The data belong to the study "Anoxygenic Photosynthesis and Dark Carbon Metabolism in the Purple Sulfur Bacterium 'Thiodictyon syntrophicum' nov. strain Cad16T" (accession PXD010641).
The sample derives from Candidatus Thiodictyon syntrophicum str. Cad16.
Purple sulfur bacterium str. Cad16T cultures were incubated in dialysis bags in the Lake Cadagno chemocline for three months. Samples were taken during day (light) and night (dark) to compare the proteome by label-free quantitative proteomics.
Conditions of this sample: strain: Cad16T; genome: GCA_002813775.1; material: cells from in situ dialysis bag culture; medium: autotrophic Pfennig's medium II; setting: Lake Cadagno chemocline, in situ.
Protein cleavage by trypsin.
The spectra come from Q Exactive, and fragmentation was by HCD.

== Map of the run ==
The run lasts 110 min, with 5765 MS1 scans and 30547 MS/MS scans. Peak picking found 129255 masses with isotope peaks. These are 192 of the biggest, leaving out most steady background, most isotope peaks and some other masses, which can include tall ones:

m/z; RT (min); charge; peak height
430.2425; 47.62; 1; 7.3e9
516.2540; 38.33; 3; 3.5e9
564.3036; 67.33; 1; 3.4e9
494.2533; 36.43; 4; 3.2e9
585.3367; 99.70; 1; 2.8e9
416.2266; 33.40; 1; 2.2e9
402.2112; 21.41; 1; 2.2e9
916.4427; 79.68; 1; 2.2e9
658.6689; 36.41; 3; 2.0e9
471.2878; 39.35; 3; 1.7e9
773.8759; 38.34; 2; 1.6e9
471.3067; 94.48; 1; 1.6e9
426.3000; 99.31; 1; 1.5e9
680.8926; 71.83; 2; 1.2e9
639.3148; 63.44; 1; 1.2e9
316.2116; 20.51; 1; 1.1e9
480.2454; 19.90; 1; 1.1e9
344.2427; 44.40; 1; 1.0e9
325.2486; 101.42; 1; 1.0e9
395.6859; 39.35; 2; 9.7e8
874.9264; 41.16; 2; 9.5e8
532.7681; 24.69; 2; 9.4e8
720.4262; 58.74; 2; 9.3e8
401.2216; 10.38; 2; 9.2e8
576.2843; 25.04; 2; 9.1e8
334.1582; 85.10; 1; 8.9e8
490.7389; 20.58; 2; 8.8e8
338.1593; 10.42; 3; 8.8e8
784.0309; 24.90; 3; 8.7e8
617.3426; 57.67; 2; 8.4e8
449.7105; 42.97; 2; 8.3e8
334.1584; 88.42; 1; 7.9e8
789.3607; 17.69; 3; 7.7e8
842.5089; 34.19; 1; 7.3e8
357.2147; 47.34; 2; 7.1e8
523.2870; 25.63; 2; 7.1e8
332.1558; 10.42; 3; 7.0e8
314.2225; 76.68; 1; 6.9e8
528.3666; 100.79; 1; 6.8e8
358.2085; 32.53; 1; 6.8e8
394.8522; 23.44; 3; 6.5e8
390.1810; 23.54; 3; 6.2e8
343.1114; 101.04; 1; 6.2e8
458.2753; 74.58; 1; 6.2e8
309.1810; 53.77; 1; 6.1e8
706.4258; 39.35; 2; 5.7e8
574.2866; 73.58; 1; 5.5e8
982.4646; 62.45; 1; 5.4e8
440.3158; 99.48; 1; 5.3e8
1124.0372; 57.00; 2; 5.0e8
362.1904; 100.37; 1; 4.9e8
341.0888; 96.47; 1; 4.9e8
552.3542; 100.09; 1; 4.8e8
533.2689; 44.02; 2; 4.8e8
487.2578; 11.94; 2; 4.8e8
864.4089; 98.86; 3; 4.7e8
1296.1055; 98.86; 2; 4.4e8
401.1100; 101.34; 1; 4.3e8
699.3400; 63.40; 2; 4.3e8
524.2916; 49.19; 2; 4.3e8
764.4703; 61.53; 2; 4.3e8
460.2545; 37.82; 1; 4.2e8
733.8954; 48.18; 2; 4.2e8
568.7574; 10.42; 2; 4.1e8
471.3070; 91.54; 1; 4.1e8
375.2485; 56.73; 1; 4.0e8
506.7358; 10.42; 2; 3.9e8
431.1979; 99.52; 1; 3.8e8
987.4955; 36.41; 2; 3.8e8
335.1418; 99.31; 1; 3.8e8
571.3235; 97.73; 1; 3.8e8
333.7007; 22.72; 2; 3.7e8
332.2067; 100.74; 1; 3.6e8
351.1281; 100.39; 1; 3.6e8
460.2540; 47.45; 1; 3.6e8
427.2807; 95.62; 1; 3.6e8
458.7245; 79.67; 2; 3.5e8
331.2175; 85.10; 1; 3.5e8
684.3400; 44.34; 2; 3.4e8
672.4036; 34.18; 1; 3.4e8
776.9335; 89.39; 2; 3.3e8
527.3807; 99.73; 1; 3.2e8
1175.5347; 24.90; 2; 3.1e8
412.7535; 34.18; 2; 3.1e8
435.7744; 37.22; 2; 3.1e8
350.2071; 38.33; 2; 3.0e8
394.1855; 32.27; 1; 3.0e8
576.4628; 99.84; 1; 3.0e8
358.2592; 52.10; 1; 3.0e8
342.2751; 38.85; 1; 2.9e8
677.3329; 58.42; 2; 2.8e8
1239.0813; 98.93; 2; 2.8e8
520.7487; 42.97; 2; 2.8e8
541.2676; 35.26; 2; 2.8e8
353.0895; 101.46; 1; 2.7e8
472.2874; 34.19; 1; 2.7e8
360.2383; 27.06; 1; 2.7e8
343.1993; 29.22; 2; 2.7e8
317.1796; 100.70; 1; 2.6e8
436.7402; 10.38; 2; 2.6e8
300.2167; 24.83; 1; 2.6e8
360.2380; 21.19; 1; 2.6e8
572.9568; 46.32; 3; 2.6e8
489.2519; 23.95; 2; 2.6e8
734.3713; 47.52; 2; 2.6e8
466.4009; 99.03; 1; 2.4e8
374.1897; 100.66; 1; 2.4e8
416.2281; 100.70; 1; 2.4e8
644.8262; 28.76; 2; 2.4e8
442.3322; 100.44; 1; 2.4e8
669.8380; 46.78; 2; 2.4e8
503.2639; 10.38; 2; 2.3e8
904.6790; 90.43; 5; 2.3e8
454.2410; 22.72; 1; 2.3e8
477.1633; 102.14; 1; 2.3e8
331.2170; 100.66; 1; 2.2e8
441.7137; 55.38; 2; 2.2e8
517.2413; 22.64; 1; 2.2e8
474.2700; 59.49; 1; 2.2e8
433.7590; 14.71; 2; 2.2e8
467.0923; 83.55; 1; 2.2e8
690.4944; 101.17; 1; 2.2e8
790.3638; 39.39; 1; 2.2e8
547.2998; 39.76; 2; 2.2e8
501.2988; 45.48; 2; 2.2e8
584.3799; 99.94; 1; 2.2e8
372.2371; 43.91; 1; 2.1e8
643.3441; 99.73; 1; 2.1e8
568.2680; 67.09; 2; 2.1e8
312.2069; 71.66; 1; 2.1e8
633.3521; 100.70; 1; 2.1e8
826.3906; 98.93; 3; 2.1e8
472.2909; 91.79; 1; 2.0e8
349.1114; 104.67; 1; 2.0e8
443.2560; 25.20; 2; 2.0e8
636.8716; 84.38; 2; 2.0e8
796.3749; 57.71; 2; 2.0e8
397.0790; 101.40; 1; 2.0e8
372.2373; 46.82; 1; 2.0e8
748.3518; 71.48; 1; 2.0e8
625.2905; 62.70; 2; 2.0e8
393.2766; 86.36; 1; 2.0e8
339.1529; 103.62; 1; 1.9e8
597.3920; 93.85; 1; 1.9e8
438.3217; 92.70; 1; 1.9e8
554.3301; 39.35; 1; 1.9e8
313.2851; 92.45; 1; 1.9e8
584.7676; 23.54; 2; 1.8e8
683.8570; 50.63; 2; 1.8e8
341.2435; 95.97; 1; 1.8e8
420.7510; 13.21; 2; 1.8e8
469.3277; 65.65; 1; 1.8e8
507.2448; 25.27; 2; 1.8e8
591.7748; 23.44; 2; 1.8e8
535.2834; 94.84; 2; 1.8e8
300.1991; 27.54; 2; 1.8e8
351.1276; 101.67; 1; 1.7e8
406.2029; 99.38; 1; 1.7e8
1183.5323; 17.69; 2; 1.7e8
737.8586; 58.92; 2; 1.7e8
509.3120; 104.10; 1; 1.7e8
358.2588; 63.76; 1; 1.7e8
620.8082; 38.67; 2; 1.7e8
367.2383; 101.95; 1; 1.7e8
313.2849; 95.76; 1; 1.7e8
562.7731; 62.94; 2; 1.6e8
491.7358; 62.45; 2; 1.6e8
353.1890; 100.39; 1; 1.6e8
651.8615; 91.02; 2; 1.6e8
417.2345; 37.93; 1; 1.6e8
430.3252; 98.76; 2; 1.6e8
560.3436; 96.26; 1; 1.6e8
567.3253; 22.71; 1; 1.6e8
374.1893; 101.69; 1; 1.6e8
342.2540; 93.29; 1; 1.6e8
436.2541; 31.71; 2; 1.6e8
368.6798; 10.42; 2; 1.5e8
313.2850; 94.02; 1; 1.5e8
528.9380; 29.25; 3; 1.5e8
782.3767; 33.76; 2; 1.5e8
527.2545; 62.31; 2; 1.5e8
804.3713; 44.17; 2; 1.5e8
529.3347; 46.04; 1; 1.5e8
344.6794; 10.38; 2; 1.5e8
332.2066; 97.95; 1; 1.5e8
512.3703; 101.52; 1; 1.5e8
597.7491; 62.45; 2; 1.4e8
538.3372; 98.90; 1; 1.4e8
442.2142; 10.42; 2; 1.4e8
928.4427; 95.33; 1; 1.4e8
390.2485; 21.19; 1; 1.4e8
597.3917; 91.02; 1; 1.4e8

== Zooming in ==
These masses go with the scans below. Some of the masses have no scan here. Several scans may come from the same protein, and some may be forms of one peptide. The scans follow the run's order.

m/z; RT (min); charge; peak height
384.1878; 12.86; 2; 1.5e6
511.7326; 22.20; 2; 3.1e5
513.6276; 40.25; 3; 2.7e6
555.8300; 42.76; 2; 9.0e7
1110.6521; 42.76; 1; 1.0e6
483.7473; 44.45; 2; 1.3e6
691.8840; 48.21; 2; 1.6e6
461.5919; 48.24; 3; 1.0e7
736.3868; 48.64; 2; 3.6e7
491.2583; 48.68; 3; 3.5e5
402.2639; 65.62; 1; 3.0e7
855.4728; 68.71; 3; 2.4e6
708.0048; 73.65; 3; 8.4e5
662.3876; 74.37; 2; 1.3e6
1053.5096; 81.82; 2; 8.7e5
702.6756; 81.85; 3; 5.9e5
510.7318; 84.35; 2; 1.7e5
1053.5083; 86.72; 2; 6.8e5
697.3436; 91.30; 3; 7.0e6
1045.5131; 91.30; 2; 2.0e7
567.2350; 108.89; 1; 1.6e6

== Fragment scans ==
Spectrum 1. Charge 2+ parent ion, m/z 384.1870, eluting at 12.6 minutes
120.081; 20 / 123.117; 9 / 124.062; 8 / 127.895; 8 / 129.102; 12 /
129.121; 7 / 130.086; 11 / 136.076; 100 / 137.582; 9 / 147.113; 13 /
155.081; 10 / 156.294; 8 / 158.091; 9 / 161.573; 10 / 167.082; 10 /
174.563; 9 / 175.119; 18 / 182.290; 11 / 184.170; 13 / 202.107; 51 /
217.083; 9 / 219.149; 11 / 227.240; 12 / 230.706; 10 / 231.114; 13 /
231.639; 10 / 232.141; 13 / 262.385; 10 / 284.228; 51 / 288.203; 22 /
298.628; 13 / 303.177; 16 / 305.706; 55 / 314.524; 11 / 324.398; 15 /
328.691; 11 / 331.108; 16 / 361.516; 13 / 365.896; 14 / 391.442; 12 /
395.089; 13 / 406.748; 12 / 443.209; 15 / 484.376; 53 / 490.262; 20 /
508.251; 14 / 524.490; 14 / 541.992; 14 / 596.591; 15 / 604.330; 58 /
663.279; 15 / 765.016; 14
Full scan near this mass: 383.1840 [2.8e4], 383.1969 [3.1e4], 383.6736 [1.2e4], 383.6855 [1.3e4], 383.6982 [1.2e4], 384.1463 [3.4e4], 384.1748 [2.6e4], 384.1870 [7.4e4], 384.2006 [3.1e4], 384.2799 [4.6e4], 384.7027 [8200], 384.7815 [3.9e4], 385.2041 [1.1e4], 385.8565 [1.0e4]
Plausible peptides: no confident match

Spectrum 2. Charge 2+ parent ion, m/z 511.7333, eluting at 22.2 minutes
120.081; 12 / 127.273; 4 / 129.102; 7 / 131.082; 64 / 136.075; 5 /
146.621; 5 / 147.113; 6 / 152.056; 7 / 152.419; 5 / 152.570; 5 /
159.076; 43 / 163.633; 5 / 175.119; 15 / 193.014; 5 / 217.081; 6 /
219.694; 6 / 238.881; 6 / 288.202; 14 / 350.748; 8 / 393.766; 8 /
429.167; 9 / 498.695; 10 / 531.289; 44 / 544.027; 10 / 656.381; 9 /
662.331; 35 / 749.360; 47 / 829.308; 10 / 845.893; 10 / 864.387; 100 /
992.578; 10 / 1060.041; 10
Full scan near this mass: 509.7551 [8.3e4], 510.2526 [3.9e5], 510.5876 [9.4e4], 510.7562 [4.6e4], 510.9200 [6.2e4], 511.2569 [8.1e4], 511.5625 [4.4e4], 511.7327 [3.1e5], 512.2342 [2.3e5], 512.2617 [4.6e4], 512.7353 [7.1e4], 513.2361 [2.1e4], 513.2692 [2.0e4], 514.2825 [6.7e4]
Plausible peptides:
#1 SADSMNELR (confident, 99%)
Peak labels: y1 = 175.119, y2 = 288.202, y4 = 531.289, y5 = 662.331, y6 = 749.360, y7 = 864.387, b2 = 159.076, a2 = 131.082

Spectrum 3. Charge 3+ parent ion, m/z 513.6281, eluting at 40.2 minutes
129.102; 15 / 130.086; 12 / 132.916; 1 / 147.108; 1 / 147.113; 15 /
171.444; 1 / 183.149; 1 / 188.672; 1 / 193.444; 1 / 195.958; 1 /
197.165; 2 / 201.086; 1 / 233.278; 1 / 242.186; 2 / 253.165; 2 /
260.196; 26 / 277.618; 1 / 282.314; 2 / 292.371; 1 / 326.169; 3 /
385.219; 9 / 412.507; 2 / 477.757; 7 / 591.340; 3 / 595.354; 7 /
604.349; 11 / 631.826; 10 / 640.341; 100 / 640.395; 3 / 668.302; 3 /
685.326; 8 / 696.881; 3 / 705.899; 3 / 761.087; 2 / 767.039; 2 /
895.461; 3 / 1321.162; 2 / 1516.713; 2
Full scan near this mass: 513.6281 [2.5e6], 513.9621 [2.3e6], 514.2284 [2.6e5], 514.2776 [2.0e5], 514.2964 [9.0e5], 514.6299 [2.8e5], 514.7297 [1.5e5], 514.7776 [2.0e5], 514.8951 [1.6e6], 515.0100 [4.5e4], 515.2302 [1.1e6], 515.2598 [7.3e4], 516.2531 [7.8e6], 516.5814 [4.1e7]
Plausible peptides:
#1 RLDNGELRPLDLK (probable, 90%)
Peak labels: y1 = 147.113, y2 = 260.196, b3 = 385.219, b6 = 685.326, b8^2 = 477.757, b11^2 = 640.341, b12^2 = 696.881, y1-18 = 129.102, y1-17 = 130.086, y2-18 = 242.186, b2-17 = 253.165, b6-17 = 668.302, b11-17^2 = 631.826, internal PLD = 326.169

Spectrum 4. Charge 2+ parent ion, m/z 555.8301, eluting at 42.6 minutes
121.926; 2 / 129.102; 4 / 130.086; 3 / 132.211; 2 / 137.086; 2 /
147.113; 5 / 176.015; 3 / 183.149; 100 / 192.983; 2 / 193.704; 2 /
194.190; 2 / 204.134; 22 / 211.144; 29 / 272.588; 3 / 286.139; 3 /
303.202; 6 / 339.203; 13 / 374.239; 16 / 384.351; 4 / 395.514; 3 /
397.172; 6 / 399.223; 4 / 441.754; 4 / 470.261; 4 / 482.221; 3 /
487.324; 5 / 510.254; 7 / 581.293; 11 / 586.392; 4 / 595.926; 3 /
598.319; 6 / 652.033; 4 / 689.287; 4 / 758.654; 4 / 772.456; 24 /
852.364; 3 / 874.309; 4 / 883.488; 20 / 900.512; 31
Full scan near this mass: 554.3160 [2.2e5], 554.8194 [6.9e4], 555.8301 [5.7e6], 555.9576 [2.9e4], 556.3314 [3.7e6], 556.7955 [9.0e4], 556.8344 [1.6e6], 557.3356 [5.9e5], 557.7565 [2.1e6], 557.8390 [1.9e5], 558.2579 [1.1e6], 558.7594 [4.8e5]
Plausible peptides:
#1 PIQGEVLAVGK (confident, 99%)
Peak labels: y1 = 147.113, y2 = 204.134, y3 = 303.202, y4 = 374.239, y5 = 487.324, y6 = 586.392, y8 = 772.456, y9 = 900.512, b2 = 211.144, b3 = 339.203, y1-18 = 129.102, y1-17 = 130.086, y9-17 = 883.488, y9-18^2 = 441.754, a2 = 183.149, internal GEV = 286.139, internal GEVL = 399.223

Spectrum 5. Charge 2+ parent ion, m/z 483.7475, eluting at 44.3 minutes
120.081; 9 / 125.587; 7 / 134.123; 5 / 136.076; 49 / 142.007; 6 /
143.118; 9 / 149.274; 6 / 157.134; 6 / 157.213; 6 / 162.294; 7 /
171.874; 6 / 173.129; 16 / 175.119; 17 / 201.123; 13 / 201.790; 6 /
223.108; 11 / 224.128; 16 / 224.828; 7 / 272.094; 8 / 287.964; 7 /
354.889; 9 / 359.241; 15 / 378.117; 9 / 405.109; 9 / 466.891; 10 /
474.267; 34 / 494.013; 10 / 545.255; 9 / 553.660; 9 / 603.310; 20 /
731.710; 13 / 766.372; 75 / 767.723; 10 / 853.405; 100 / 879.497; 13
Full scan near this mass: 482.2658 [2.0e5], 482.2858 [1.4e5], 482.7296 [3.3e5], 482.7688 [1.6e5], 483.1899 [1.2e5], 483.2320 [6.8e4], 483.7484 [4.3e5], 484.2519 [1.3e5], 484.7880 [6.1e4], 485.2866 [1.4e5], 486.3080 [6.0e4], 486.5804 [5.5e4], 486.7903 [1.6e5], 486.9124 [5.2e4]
Plausible peptides:
#1 ISYEDALR (confident, 99%)
Peak labels: y1 = 175.119, y3 = 359.241, y4 = 474.267, y5 = 603.310, y6 = 766.372, y7 = 853.405, b2 = 201.123, a2 = 173.129, immonium Y = 136.076

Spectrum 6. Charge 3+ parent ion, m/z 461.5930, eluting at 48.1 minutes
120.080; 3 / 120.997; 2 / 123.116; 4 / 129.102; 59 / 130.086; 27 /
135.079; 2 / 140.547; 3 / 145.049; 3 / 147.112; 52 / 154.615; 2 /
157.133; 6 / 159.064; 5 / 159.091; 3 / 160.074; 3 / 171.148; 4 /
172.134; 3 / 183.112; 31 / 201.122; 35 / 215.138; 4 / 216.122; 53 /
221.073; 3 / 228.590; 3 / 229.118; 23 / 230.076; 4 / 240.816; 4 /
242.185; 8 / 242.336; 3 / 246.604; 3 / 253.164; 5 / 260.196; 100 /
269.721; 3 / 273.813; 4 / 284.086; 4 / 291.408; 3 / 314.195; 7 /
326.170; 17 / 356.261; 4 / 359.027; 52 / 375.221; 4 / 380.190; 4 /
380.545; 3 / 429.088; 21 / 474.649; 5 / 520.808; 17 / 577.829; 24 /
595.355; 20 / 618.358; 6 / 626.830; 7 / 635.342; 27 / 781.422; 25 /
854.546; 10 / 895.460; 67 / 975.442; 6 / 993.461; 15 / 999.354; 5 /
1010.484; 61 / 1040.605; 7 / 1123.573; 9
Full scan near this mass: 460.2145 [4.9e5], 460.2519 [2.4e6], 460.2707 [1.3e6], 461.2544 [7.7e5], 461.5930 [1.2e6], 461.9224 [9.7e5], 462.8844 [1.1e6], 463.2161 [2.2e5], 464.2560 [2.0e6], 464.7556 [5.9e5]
Compared with scan 3, the neutral mass is about 156.11 Da lighter. Recurring here: scan 3's y1 and y2. Moved by the same mass: scan 3's b3 to 229.118 (b2 here).
Plausible peptides:
#1 LDNGELRPLDLK (confident, 99%)
Peak labels: y1 = 147.112, y2 = 260.196, y3 = 375.221, y7 = 854.546, y9 = 1040.605, y9^2 = 520.808, y10^2 = 577.829, y11^2 = 635.342, b2 = 229.118, b8 = 895.460, b10 = 1123.573, y1-18 = 129.102, y1-17 = 130.086, y2-18 = 242.185, y11-17^2 = 626.830, a2 = 201.122, internal DN = 230.076, internal PLD = 326.170

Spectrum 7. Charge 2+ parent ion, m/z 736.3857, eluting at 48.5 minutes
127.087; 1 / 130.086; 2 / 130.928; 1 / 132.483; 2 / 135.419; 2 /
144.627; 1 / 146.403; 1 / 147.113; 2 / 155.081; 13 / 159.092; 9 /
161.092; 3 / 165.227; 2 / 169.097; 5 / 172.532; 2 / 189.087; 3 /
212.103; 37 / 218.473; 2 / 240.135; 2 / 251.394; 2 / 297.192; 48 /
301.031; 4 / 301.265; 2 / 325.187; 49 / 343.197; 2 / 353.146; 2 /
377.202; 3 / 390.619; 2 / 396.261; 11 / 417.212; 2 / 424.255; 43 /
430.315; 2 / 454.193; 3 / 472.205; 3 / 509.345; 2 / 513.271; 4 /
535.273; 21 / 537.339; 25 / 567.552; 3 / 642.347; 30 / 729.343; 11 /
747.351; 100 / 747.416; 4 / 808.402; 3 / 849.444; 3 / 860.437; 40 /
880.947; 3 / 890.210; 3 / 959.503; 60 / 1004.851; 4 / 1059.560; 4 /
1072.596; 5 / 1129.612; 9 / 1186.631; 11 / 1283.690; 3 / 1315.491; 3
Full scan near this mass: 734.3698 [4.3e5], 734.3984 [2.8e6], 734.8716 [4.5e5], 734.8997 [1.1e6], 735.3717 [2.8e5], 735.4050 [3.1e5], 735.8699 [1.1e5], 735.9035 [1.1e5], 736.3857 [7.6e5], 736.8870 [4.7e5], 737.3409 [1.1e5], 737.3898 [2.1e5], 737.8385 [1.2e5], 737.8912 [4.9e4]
Plausible peptides:
#1 TSPGGIVIPDSATEK (confident, 99%)
Peak labels: y1 = 147.113, y3 = 377.202, y5 = 535.273, y7 = 747.351, y8 = 860.437, y9 = 959.503, y10 = 1072.596, y11 = 1129.612, y12 = 1186.631, y13 = 1283.690, y13^2 = 642.347, b2 = 189.087, b6 = 513.271, y1-17 = 130.086, y7-18 = 729.343, a2 = 161.092, internal PG-28 = 127.087, internal PG = 155.081, internal PGG = 212.103, internal PGGI = 325.187, internal PGGIV = 424.255, internal PDSAT = 472.205, internal PGGIVI = 537.339

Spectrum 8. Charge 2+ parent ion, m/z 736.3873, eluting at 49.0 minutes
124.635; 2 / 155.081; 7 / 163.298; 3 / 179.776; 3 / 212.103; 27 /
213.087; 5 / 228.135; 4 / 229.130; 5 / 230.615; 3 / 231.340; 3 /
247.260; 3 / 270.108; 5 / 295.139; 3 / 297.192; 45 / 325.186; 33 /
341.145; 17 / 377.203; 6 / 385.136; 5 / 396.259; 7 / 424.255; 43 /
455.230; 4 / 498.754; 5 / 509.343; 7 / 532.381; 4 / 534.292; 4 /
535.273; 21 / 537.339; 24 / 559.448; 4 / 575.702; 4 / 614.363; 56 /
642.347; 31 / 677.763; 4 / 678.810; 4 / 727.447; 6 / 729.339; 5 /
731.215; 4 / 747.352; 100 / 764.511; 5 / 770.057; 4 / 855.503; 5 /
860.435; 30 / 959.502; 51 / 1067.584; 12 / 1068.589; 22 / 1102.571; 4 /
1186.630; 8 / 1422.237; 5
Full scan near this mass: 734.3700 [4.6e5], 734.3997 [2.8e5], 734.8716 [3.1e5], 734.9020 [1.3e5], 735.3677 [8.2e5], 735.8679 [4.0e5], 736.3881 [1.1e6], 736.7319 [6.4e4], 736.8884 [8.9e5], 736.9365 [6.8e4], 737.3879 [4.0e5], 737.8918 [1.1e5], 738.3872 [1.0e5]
The same precursor as scan 7. The peaks in common include that scan's y3, y5, y7, y8, y9, y12 and y13^2.
Plausible peptides:
#1 TSPGGIVIPDSATEK (confident, 99%)
Peak labels: y3 = 377.203, y5 = 535.273, y7 = 747.352, y8 = 860.435, y9 = 959.502, y12 = 1186.630, y13^2 = 642.347, y7-18 = 729.339, internal PGG = 212.103, internal GGI = 228.135, internal PGGI = 325.186, internal PGGIV = 424.255, internal PGGIVI = 537.339

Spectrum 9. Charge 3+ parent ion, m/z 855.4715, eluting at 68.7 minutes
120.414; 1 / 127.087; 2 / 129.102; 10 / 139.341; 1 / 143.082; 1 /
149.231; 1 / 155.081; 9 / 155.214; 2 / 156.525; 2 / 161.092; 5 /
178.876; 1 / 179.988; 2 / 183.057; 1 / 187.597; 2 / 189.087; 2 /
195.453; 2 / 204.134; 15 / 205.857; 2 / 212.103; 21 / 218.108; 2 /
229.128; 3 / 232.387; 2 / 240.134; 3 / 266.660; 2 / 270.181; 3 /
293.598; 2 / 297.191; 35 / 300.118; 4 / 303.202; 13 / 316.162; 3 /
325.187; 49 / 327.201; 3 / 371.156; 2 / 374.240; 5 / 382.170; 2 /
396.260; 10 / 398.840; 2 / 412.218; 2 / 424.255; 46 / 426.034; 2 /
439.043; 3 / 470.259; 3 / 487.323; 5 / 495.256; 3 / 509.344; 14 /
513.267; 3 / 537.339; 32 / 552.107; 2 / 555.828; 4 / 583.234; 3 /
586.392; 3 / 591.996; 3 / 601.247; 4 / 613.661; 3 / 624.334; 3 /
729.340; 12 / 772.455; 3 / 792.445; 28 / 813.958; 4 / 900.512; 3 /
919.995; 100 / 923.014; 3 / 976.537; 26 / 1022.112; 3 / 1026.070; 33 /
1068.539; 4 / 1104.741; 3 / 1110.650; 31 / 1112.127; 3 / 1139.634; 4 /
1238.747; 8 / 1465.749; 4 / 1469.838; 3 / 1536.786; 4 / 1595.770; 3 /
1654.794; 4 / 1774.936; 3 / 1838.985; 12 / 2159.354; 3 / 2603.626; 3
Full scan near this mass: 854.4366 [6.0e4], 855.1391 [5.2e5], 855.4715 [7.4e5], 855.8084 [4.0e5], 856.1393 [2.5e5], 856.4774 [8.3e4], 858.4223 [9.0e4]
Plausible peptides:
#1 TSPGGIVIPDSATEKPIQGEVLAVGK at M+1 (confident, 99%)
Peak labels: y2 = 204.134, y3 = 303.202, y4 = 374.240, y5 = 487.323, y6 = 586.392, y8 = 772.455, y9 = 900.512, y11 = 1110.650, y11^2 = 555.828, y12 = 1238.747, y16^2 = 813.958, y18 = 1838.985, y18^2 = 919.995, y19^2 = 976.537, y20^2 = 1026.070, y23^2 = 1139.634, y24^3 = 792.445, b2 = 189.087, b6 = 513.267, y1-18 = 129.102, b5-18 = 382.170, b6-18 = 495.256, a2 = 161.092, internal PG-28 = 127.087, internal PG = 155.081, internal PGG = 212.103, internal GIV = 270.181, internal PDS = 300.118, internal PGGI = 325.187, internal GGIV = 327.201, internal PDSA = 371.156, internal PGGIV = 424.255, internal PGGIVI = 537.339, internal PDSATE = 601.247, internal PIQGEV = 624.334

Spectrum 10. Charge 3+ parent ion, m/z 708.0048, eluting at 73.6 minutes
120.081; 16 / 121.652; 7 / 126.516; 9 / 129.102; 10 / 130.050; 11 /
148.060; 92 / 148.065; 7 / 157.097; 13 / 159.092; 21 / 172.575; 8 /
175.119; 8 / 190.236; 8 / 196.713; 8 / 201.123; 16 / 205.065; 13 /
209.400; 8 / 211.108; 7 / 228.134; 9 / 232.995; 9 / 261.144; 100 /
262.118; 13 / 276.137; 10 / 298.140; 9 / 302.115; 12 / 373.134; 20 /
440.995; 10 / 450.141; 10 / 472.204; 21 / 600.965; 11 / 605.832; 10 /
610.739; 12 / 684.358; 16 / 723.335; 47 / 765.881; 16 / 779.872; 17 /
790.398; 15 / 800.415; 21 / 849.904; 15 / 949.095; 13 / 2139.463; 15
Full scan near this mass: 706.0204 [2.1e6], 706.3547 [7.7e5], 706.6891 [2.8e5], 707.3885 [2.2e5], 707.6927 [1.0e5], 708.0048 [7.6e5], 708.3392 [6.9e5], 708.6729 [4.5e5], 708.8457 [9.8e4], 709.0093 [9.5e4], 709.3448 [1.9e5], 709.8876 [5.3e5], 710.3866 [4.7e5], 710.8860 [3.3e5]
Plausible peptides:
#1 VGGEEVLVM[Oxidation]REDDIM[Oxidation]GVIE (probable, 90%)
Peak labels: y1 = 148.060, y2 = 261.144, b2 = 157.097, b5 = 472.204, b7 = 684.358, b13^2 = 723.335, b14^2 = 779.872, y1-18 = 130.050, a2 = 129.102, internal M[Oxidation]G = 205.065, internal GGEE = 373.134

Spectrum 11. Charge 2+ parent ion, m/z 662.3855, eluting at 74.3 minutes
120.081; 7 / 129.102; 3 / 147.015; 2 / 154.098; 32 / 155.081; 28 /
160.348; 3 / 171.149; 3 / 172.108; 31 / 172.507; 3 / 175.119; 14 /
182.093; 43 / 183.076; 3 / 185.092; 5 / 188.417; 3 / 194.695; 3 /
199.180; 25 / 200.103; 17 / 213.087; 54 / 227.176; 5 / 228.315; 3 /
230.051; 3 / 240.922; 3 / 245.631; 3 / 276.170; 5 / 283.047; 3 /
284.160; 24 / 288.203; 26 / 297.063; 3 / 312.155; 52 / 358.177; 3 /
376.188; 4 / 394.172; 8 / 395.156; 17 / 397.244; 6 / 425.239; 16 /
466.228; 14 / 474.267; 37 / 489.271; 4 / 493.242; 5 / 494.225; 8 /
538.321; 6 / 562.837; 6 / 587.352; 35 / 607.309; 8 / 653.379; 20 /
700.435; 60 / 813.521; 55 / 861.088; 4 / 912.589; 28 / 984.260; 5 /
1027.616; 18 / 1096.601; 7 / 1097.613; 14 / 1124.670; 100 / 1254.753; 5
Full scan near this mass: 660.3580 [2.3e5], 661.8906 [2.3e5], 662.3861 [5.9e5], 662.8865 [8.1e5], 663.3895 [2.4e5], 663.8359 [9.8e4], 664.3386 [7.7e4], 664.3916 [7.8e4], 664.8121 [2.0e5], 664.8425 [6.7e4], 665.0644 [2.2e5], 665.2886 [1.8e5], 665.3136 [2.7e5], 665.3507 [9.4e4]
Plausible peptides:
#1 QAPDVILIGEIR (confident, 99%)
Peak labels: y1 = 175.119, y2 = 288.203, y4 = 474.267, y5 = 587.352, y6 = 700.435, y7 = 813.521, y8 = 912.589, y9 = 1027.616, y10 = 1124.670, y10^2 = 562.837, b2 = 200.103, b2-18 = 182.093, b2-17 = 183.076, b4-18 = 394.172, b4-17 = 395.156, b5-18 = 493.242, b5-17 = 494.225, b6-17 = 607.309, a2 = 172.108, p-18^2 = 653.379, internal PD-28 = 185.092, internal IL-28 = 199.180, internal PD = 213.087, internal IL = 227.176, internal PDV = 312.155, internal PDVI = 425.239, internal PDVIL = 538.321

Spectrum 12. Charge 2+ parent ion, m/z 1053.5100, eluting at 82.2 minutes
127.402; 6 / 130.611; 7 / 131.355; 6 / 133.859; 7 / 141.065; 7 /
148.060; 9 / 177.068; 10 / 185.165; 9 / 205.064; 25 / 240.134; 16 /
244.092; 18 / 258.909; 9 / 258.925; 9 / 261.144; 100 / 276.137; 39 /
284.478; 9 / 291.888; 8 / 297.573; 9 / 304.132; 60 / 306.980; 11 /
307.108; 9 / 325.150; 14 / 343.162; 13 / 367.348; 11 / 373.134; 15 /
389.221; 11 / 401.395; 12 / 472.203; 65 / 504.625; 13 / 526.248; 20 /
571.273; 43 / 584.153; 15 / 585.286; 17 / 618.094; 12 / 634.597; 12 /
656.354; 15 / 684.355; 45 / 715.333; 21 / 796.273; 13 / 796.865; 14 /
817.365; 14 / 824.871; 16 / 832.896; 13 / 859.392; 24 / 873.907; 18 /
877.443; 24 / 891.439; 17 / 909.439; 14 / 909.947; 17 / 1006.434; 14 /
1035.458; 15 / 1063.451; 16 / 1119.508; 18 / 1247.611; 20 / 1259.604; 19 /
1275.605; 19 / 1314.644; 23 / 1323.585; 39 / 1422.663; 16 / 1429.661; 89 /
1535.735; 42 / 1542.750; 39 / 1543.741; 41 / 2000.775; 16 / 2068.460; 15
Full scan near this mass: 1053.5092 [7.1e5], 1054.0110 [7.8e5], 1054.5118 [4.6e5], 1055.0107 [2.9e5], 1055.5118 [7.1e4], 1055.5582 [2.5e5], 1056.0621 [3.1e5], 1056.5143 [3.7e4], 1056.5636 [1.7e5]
Compared with scan 10, this peptide measures about 15.99 Da lighter. Shared peaks include that scan's b5, b7, y1 and y2. Shifted by that mass, divided by the ion's charge: that scan's b13^2 to 715.333.
Plausible peptides:
#1 VGGEEVLVMREDDIM[Oxidation]GVIE (confident, 99%)
Peak labels: y1 = 148.060, y2 = 261.144, y11 = 1323.585, y12 = 1422.663, y13 = 1535.735, b4 = 343.162, b5 = 472.203, b6 = 571.273, b7 = 684.355, b12 = 1314.644, b13 = 1429.661, b13^2 = 715.333, b14 = 1542.750, b16^2 = 873.907, b4-18 = 325.150, internal M[Oxidation]G-28 = 177.068, internal M[Oxidation]G = 205.064, internal GGE = 244.092, internal M[Oxidation]GV = 304.132, internal GGEE = 373.134, b14 13C = 1543.741

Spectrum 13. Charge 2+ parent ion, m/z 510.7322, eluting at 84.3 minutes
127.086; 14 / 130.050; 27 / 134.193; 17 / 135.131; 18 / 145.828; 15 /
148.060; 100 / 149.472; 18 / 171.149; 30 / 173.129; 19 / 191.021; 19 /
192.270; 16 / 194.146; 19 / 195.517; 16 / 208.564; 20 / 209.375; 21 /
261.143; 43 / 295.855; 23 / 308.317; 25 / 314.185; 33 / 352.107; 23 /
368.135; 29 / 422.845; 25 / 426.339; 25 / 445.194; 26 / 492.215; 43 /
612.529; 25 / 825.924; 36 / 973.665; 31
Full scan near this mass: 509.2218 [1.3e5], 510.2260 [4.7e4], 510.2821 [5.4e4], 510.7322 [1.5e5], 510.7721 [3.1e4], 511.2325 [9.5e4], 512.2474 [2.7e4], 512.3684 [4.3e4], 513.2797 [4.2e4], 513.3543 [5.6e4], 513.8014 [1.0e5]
Plausible peptides:
#1 EDDIMGVIE (possible, 50%)
Peak labels: y1 = 148.060, y2 = 261.143, y1-18 = 130.050

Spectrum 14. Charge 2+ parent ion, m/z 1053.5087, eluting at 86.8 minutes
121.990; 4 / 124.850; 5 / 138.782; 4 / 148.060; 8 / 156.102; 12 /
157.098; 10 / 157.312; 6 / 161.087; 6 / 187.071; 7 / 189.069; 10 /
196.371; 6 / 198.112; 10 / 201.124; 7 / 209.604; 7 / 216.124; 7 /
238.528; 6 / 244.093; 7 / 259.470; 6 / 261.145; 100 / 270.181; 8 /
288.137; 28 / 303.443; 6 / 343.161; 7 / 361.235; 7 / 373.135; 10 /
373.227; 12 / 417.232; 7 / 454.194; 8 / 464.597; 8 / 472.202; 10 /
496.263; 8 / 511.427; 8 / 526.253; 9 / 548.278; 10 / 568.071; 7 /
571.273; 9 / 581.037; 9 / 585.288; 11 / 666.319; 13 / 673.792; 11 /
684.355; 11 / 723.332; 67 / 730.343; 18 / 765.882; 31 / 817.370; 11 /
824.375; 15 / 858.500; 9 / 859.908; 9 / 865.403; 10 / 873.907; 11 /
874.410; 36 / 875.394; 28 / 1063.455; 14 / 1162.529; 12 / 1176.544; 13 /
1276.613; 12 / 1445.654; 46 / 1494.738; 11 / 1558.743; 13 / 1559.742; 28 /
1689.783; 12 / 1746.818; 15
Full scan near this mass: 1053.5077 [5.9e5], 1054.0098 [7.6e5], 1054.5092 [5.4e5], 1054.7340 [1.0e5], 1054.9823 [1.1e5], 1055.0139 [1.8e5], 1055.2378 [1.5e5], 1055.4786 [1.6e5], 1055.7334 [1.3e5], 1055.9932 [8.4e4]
The same precursor as scan 12, but 5 min later. A modification may sit on another residue here, which would move the fragments between the two sites. Recurring here: scan 12's b4, b5, b6, b7, b16^2, y1 and y2.
Plausible peptides:
#1 VGGEEVLVM[Oxidation]REDDIMGVIE (confident, 99%)
Peak labels: y1 = 148.060, y2 = 261.145, y4 = 417.232, y5 = 548.278, y10 = 1176.544, b2 = 157.098, b4 = 343.161, b5 = 472.202, b6 = 571.273, b7 = 684.355, b13 = 1445.654, b13^2 = 723.332, b14 = 1558.743, b15 = 1689.783, b16 = 1746.818, b16^2 = 873.907, b5-18 = 454.194, b14-64 = 1494.738, internal GE = 187.071, internal MG = 189.069, internal GGE = 244.093, internal GVI = 270.181, internal MGV = 288.137, internal GGEE = 373.135

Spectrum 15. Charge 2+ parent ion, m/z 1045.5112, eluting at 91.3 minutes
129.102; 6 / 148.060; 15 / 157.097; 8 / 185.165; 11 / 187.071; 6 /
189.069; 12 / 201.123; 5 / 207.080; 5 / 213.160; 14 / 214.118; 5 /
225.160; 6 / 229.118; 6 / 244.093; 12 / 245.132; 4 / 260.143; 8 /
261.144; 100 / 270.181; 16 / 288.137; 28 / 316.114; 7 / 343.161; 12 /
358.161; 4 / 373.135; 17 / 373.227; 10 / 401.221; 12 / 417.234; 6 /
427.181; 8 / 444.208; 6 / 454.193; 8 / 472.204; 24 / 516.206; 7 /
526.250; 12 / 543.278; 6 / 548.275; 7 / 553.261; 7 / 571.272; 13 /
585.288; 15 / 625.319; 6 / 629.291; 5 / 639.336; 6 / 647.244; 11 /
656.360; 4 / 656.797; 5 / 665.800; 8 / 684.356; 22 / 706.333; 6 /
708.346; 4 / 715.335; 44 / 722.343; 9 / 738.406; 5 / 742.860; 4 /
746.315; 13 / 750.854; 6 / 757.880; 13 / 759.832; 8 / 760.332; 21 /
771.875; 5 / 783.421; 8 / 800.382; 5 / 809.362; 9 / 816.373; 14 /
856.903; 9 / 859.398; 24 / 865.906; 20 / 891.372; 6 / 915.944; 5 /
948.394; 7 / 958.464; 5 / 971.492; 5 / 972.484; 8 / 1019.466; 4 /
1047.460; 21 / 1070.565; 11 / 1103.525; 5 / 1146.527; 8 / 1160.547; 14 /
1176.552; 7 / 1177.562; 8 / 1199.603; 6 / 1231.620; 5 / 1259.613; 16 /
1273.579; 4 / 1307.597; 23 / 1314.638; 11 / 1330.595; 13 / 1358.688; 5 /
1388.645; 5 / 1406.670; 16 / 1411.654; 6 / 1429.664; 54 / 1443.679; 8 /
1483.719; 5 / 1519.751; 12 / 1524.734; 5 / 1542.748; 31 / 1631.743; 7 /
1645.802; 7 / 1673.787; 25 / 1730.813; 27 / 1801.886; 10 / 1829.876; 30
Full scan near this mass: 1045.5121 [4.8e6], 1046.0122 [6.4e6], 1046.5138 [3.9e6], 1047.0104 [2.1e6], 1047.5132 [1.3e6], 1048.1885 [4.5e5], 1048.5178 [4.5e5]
Against scan 14, the neutral mass is about 16.00 Da lighter. Shared peaks include scan 14's b5, b6, b7, y1, y2, y4, y5 and y10. Moved by the same mass, divided by the ion's charge: scan 14's b13 to 1429.664, b13^2 to 715.335, b14 to 1542.748, b15 to 1673.787, b16 to 1730.813.
Plausible peptides:
#1 VGGEEVLVMREDDIMGVIE (confident, 99%)
Peak labels: y1 = 148.060, y2 = 261.144, y4 = 417.234, y5 = 548.275, y10 = 1176.552, y11 = 1307.597, y12 = 1406.670, y13 = 1519.751, b2 = 157.097, b3 = 214.118, b4 = 343.161, b5 = 472.204, b6 = 571.272, b7 = 684.356, b8 = 783.421, b10 = 1070.565, b11 = 1199.603, b12 = 1314.638, b13 = 1429.664, b13^2 = 715.335, b14 = 1542.748, b14^2 = 771.875, b15 = 1673.787, b16 = 1730.813, b16^2 = 865.906, b17 = 1829.876, y12-18 = 1388.645, y17-18^2 = 958.464, b5-18 = 454.193, b6-18 = 553.261, b13-18 = 1411.654, b13-18^2 = 706.333, b14-18 = 1524.734, b16-18^2 = 856.903, a2 = 129.102, a5 = 444.208, a6 = 543.278, a7 = 656.360, a15 = 1645.802, a17 = 1801.886, internal VL-28 = 185.165, internal GE = 187.071, internal MG = 189.069, internal EV-28 = 201.123, internal VL = 213.160, internal EV = 229.118, internal GGE = 244.093, internal IM = 245.132, internal GVI = 270.181, internal MGV = 288.137, internal GEE = 316.114, internal EEV = 358.161, internal GGEE = 373.135, internal IMGV = 401.221, internal REDD = 516.206, y10 13C = 1177.562

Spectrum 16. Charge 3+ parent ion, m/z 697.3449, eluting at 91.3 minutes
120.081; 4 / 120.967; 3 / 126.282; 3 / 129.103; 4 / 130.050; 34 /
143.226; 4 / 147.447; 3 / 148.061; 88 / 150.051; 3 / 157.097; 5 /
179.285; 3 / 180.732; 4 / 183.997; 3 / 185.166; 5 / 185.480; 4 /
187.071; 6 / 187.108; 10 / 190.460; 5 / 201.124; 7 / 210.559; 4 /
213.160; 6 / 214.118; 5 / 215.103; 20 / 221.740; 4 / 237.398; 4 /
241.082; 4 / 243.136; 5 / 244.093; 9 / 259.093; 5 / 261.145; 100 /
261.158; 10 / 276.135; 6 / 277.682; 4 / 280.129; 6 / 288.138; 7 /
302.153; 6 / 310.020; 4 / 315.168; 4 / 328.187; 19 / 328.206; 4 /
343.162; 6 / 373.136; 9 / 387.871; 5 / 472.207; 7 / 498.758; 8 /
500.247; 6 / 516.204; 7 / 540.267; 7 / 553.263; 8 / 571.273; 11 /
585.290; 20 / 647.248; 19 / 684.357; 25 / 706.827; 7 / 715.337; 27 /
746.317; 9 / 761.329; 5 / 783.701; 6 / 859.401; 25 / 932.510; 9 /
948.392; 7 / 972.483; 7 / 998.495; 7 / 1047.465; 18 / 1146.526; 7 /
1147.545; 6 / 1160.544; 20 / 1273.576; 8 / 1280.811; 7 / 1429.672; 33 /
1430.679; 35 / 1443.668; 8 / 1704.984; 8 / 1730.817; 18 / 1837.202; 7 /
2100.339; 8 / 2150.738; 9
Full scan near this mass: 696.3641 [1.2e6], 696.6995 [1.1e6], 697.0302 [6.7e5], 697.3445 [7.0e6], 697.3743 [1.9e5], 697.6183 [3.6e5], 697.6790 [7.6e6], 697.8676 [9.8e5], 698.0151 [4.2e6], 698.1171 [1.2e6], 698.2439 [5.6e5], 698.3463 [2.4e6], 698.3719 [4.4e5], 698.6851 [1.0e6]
Same neutral mass as scan 15, at another charge and at about the same time. The peaks in common include scan 15's b5, b6, b7, b13, b13^2, b16, y1 and y2.
Plausible peptides:
#1 VGGEEVLVMREDDIMGVIE (confident, 99%)
Peak labels: y1 = 148.061, y2 = 261.145, b2 = 157.097, b3 = 214.118, b4 = 343.162, b5 = 472.207, b6 = 571.273, b7 = 684.357, b13 = 1429.672, b13^2 = 715.337, b16 = 1730.817, y1-18 = 130.050, y2-18 = 243.136, b6-18 = 553.263, b13-17^2 = 706.827, a2 = 129.103, a4 = 315.168, internal VL-28 = 185.166, internal GE = 187.071, internal VL = 213.160, internal EE-18 = 241.082, internal GGE = 244.093, internal EE = 259.093, internal MGV = 288.138, internal IMG = 302.153, internal GGEE = 373.136, internal REDD = 516.204, b13 13C = 1430.679

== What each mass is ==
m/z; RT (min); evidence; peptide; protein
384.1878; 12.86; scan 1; no label; -
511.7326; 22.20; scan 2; SADSMNELR; Type IV pili twitching motility protein PilT (A0A2K8U326)
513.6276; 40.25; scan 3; RLDNGELRPLDLK; groES
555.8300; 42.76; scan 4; PIQGEVLAVGK; groES
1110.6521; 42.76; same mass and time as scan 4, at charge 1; PIQGEVLAVGK; groES
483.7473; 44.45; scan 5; ISYEDALR; Type IV pili twitching motility protein PilT (A0A2K8U326)
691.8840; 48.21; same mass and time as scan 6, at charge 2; LDNGELRPLDLK; groES
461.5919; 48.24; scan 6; LDNGELRPLDLK; groES
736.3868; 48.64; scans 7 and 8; TSPGGIVIPDSATEK; groES
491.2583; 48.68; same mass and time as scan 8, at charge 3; TSPGGIVIPDSATEK; groES
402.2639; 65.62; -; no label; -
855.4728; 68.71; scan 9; TSPGGIVIPDSATEKPIQGEVLAVGK at M+1; groES
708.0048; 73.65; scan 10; VGGEEVLVM[Oxidation]REDDIM[Oxidation]GVIE; groES
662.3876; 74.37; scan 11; QAPDVILIGEIR; Type IV pili twitching motility protein PilT (A0A2K8U326)
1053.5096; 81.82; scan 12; VGGEEVLVMREDDIM[Oxidation]GVIE; groES
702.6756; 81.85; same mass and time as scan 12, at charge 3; VGGEEVLVMREDDIM[Oxidation]GVIE; groES
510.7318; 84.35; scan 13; EDDIMGVIE (only a guess); groES, if the peptide is right
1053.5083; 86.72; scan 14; VGGEEVLVM[Oxidation]REDDIMGVIE; groES
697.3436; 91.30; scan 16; VGGEEVLVMREDDIMGVIE; groES
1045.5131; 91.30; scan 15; VGGEEVLVMREDDIMGVIE; groES
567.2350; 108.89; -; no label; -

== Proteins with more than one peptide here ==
- Scans 2, 5 and 11: 3 peptides of Type IV pili twitching motility protein PilT (THSYN_02450, A0A2K8U326, Candidatus Thiodictyon). These scans cover residues 202-213 and 336-352 of its 443 residues.
- Scans 3, 4, 6, 7, 8, 9, 10, 12, 14, 15 and 16: 6 peptides of Co-chaperonin GroES (groES, A0A2K8UEV6, Candidatus Thiodictyon). These scans cover residues 20-45, 48-60 and 77-95 of its 95 residues. Scan 13 may belong here too.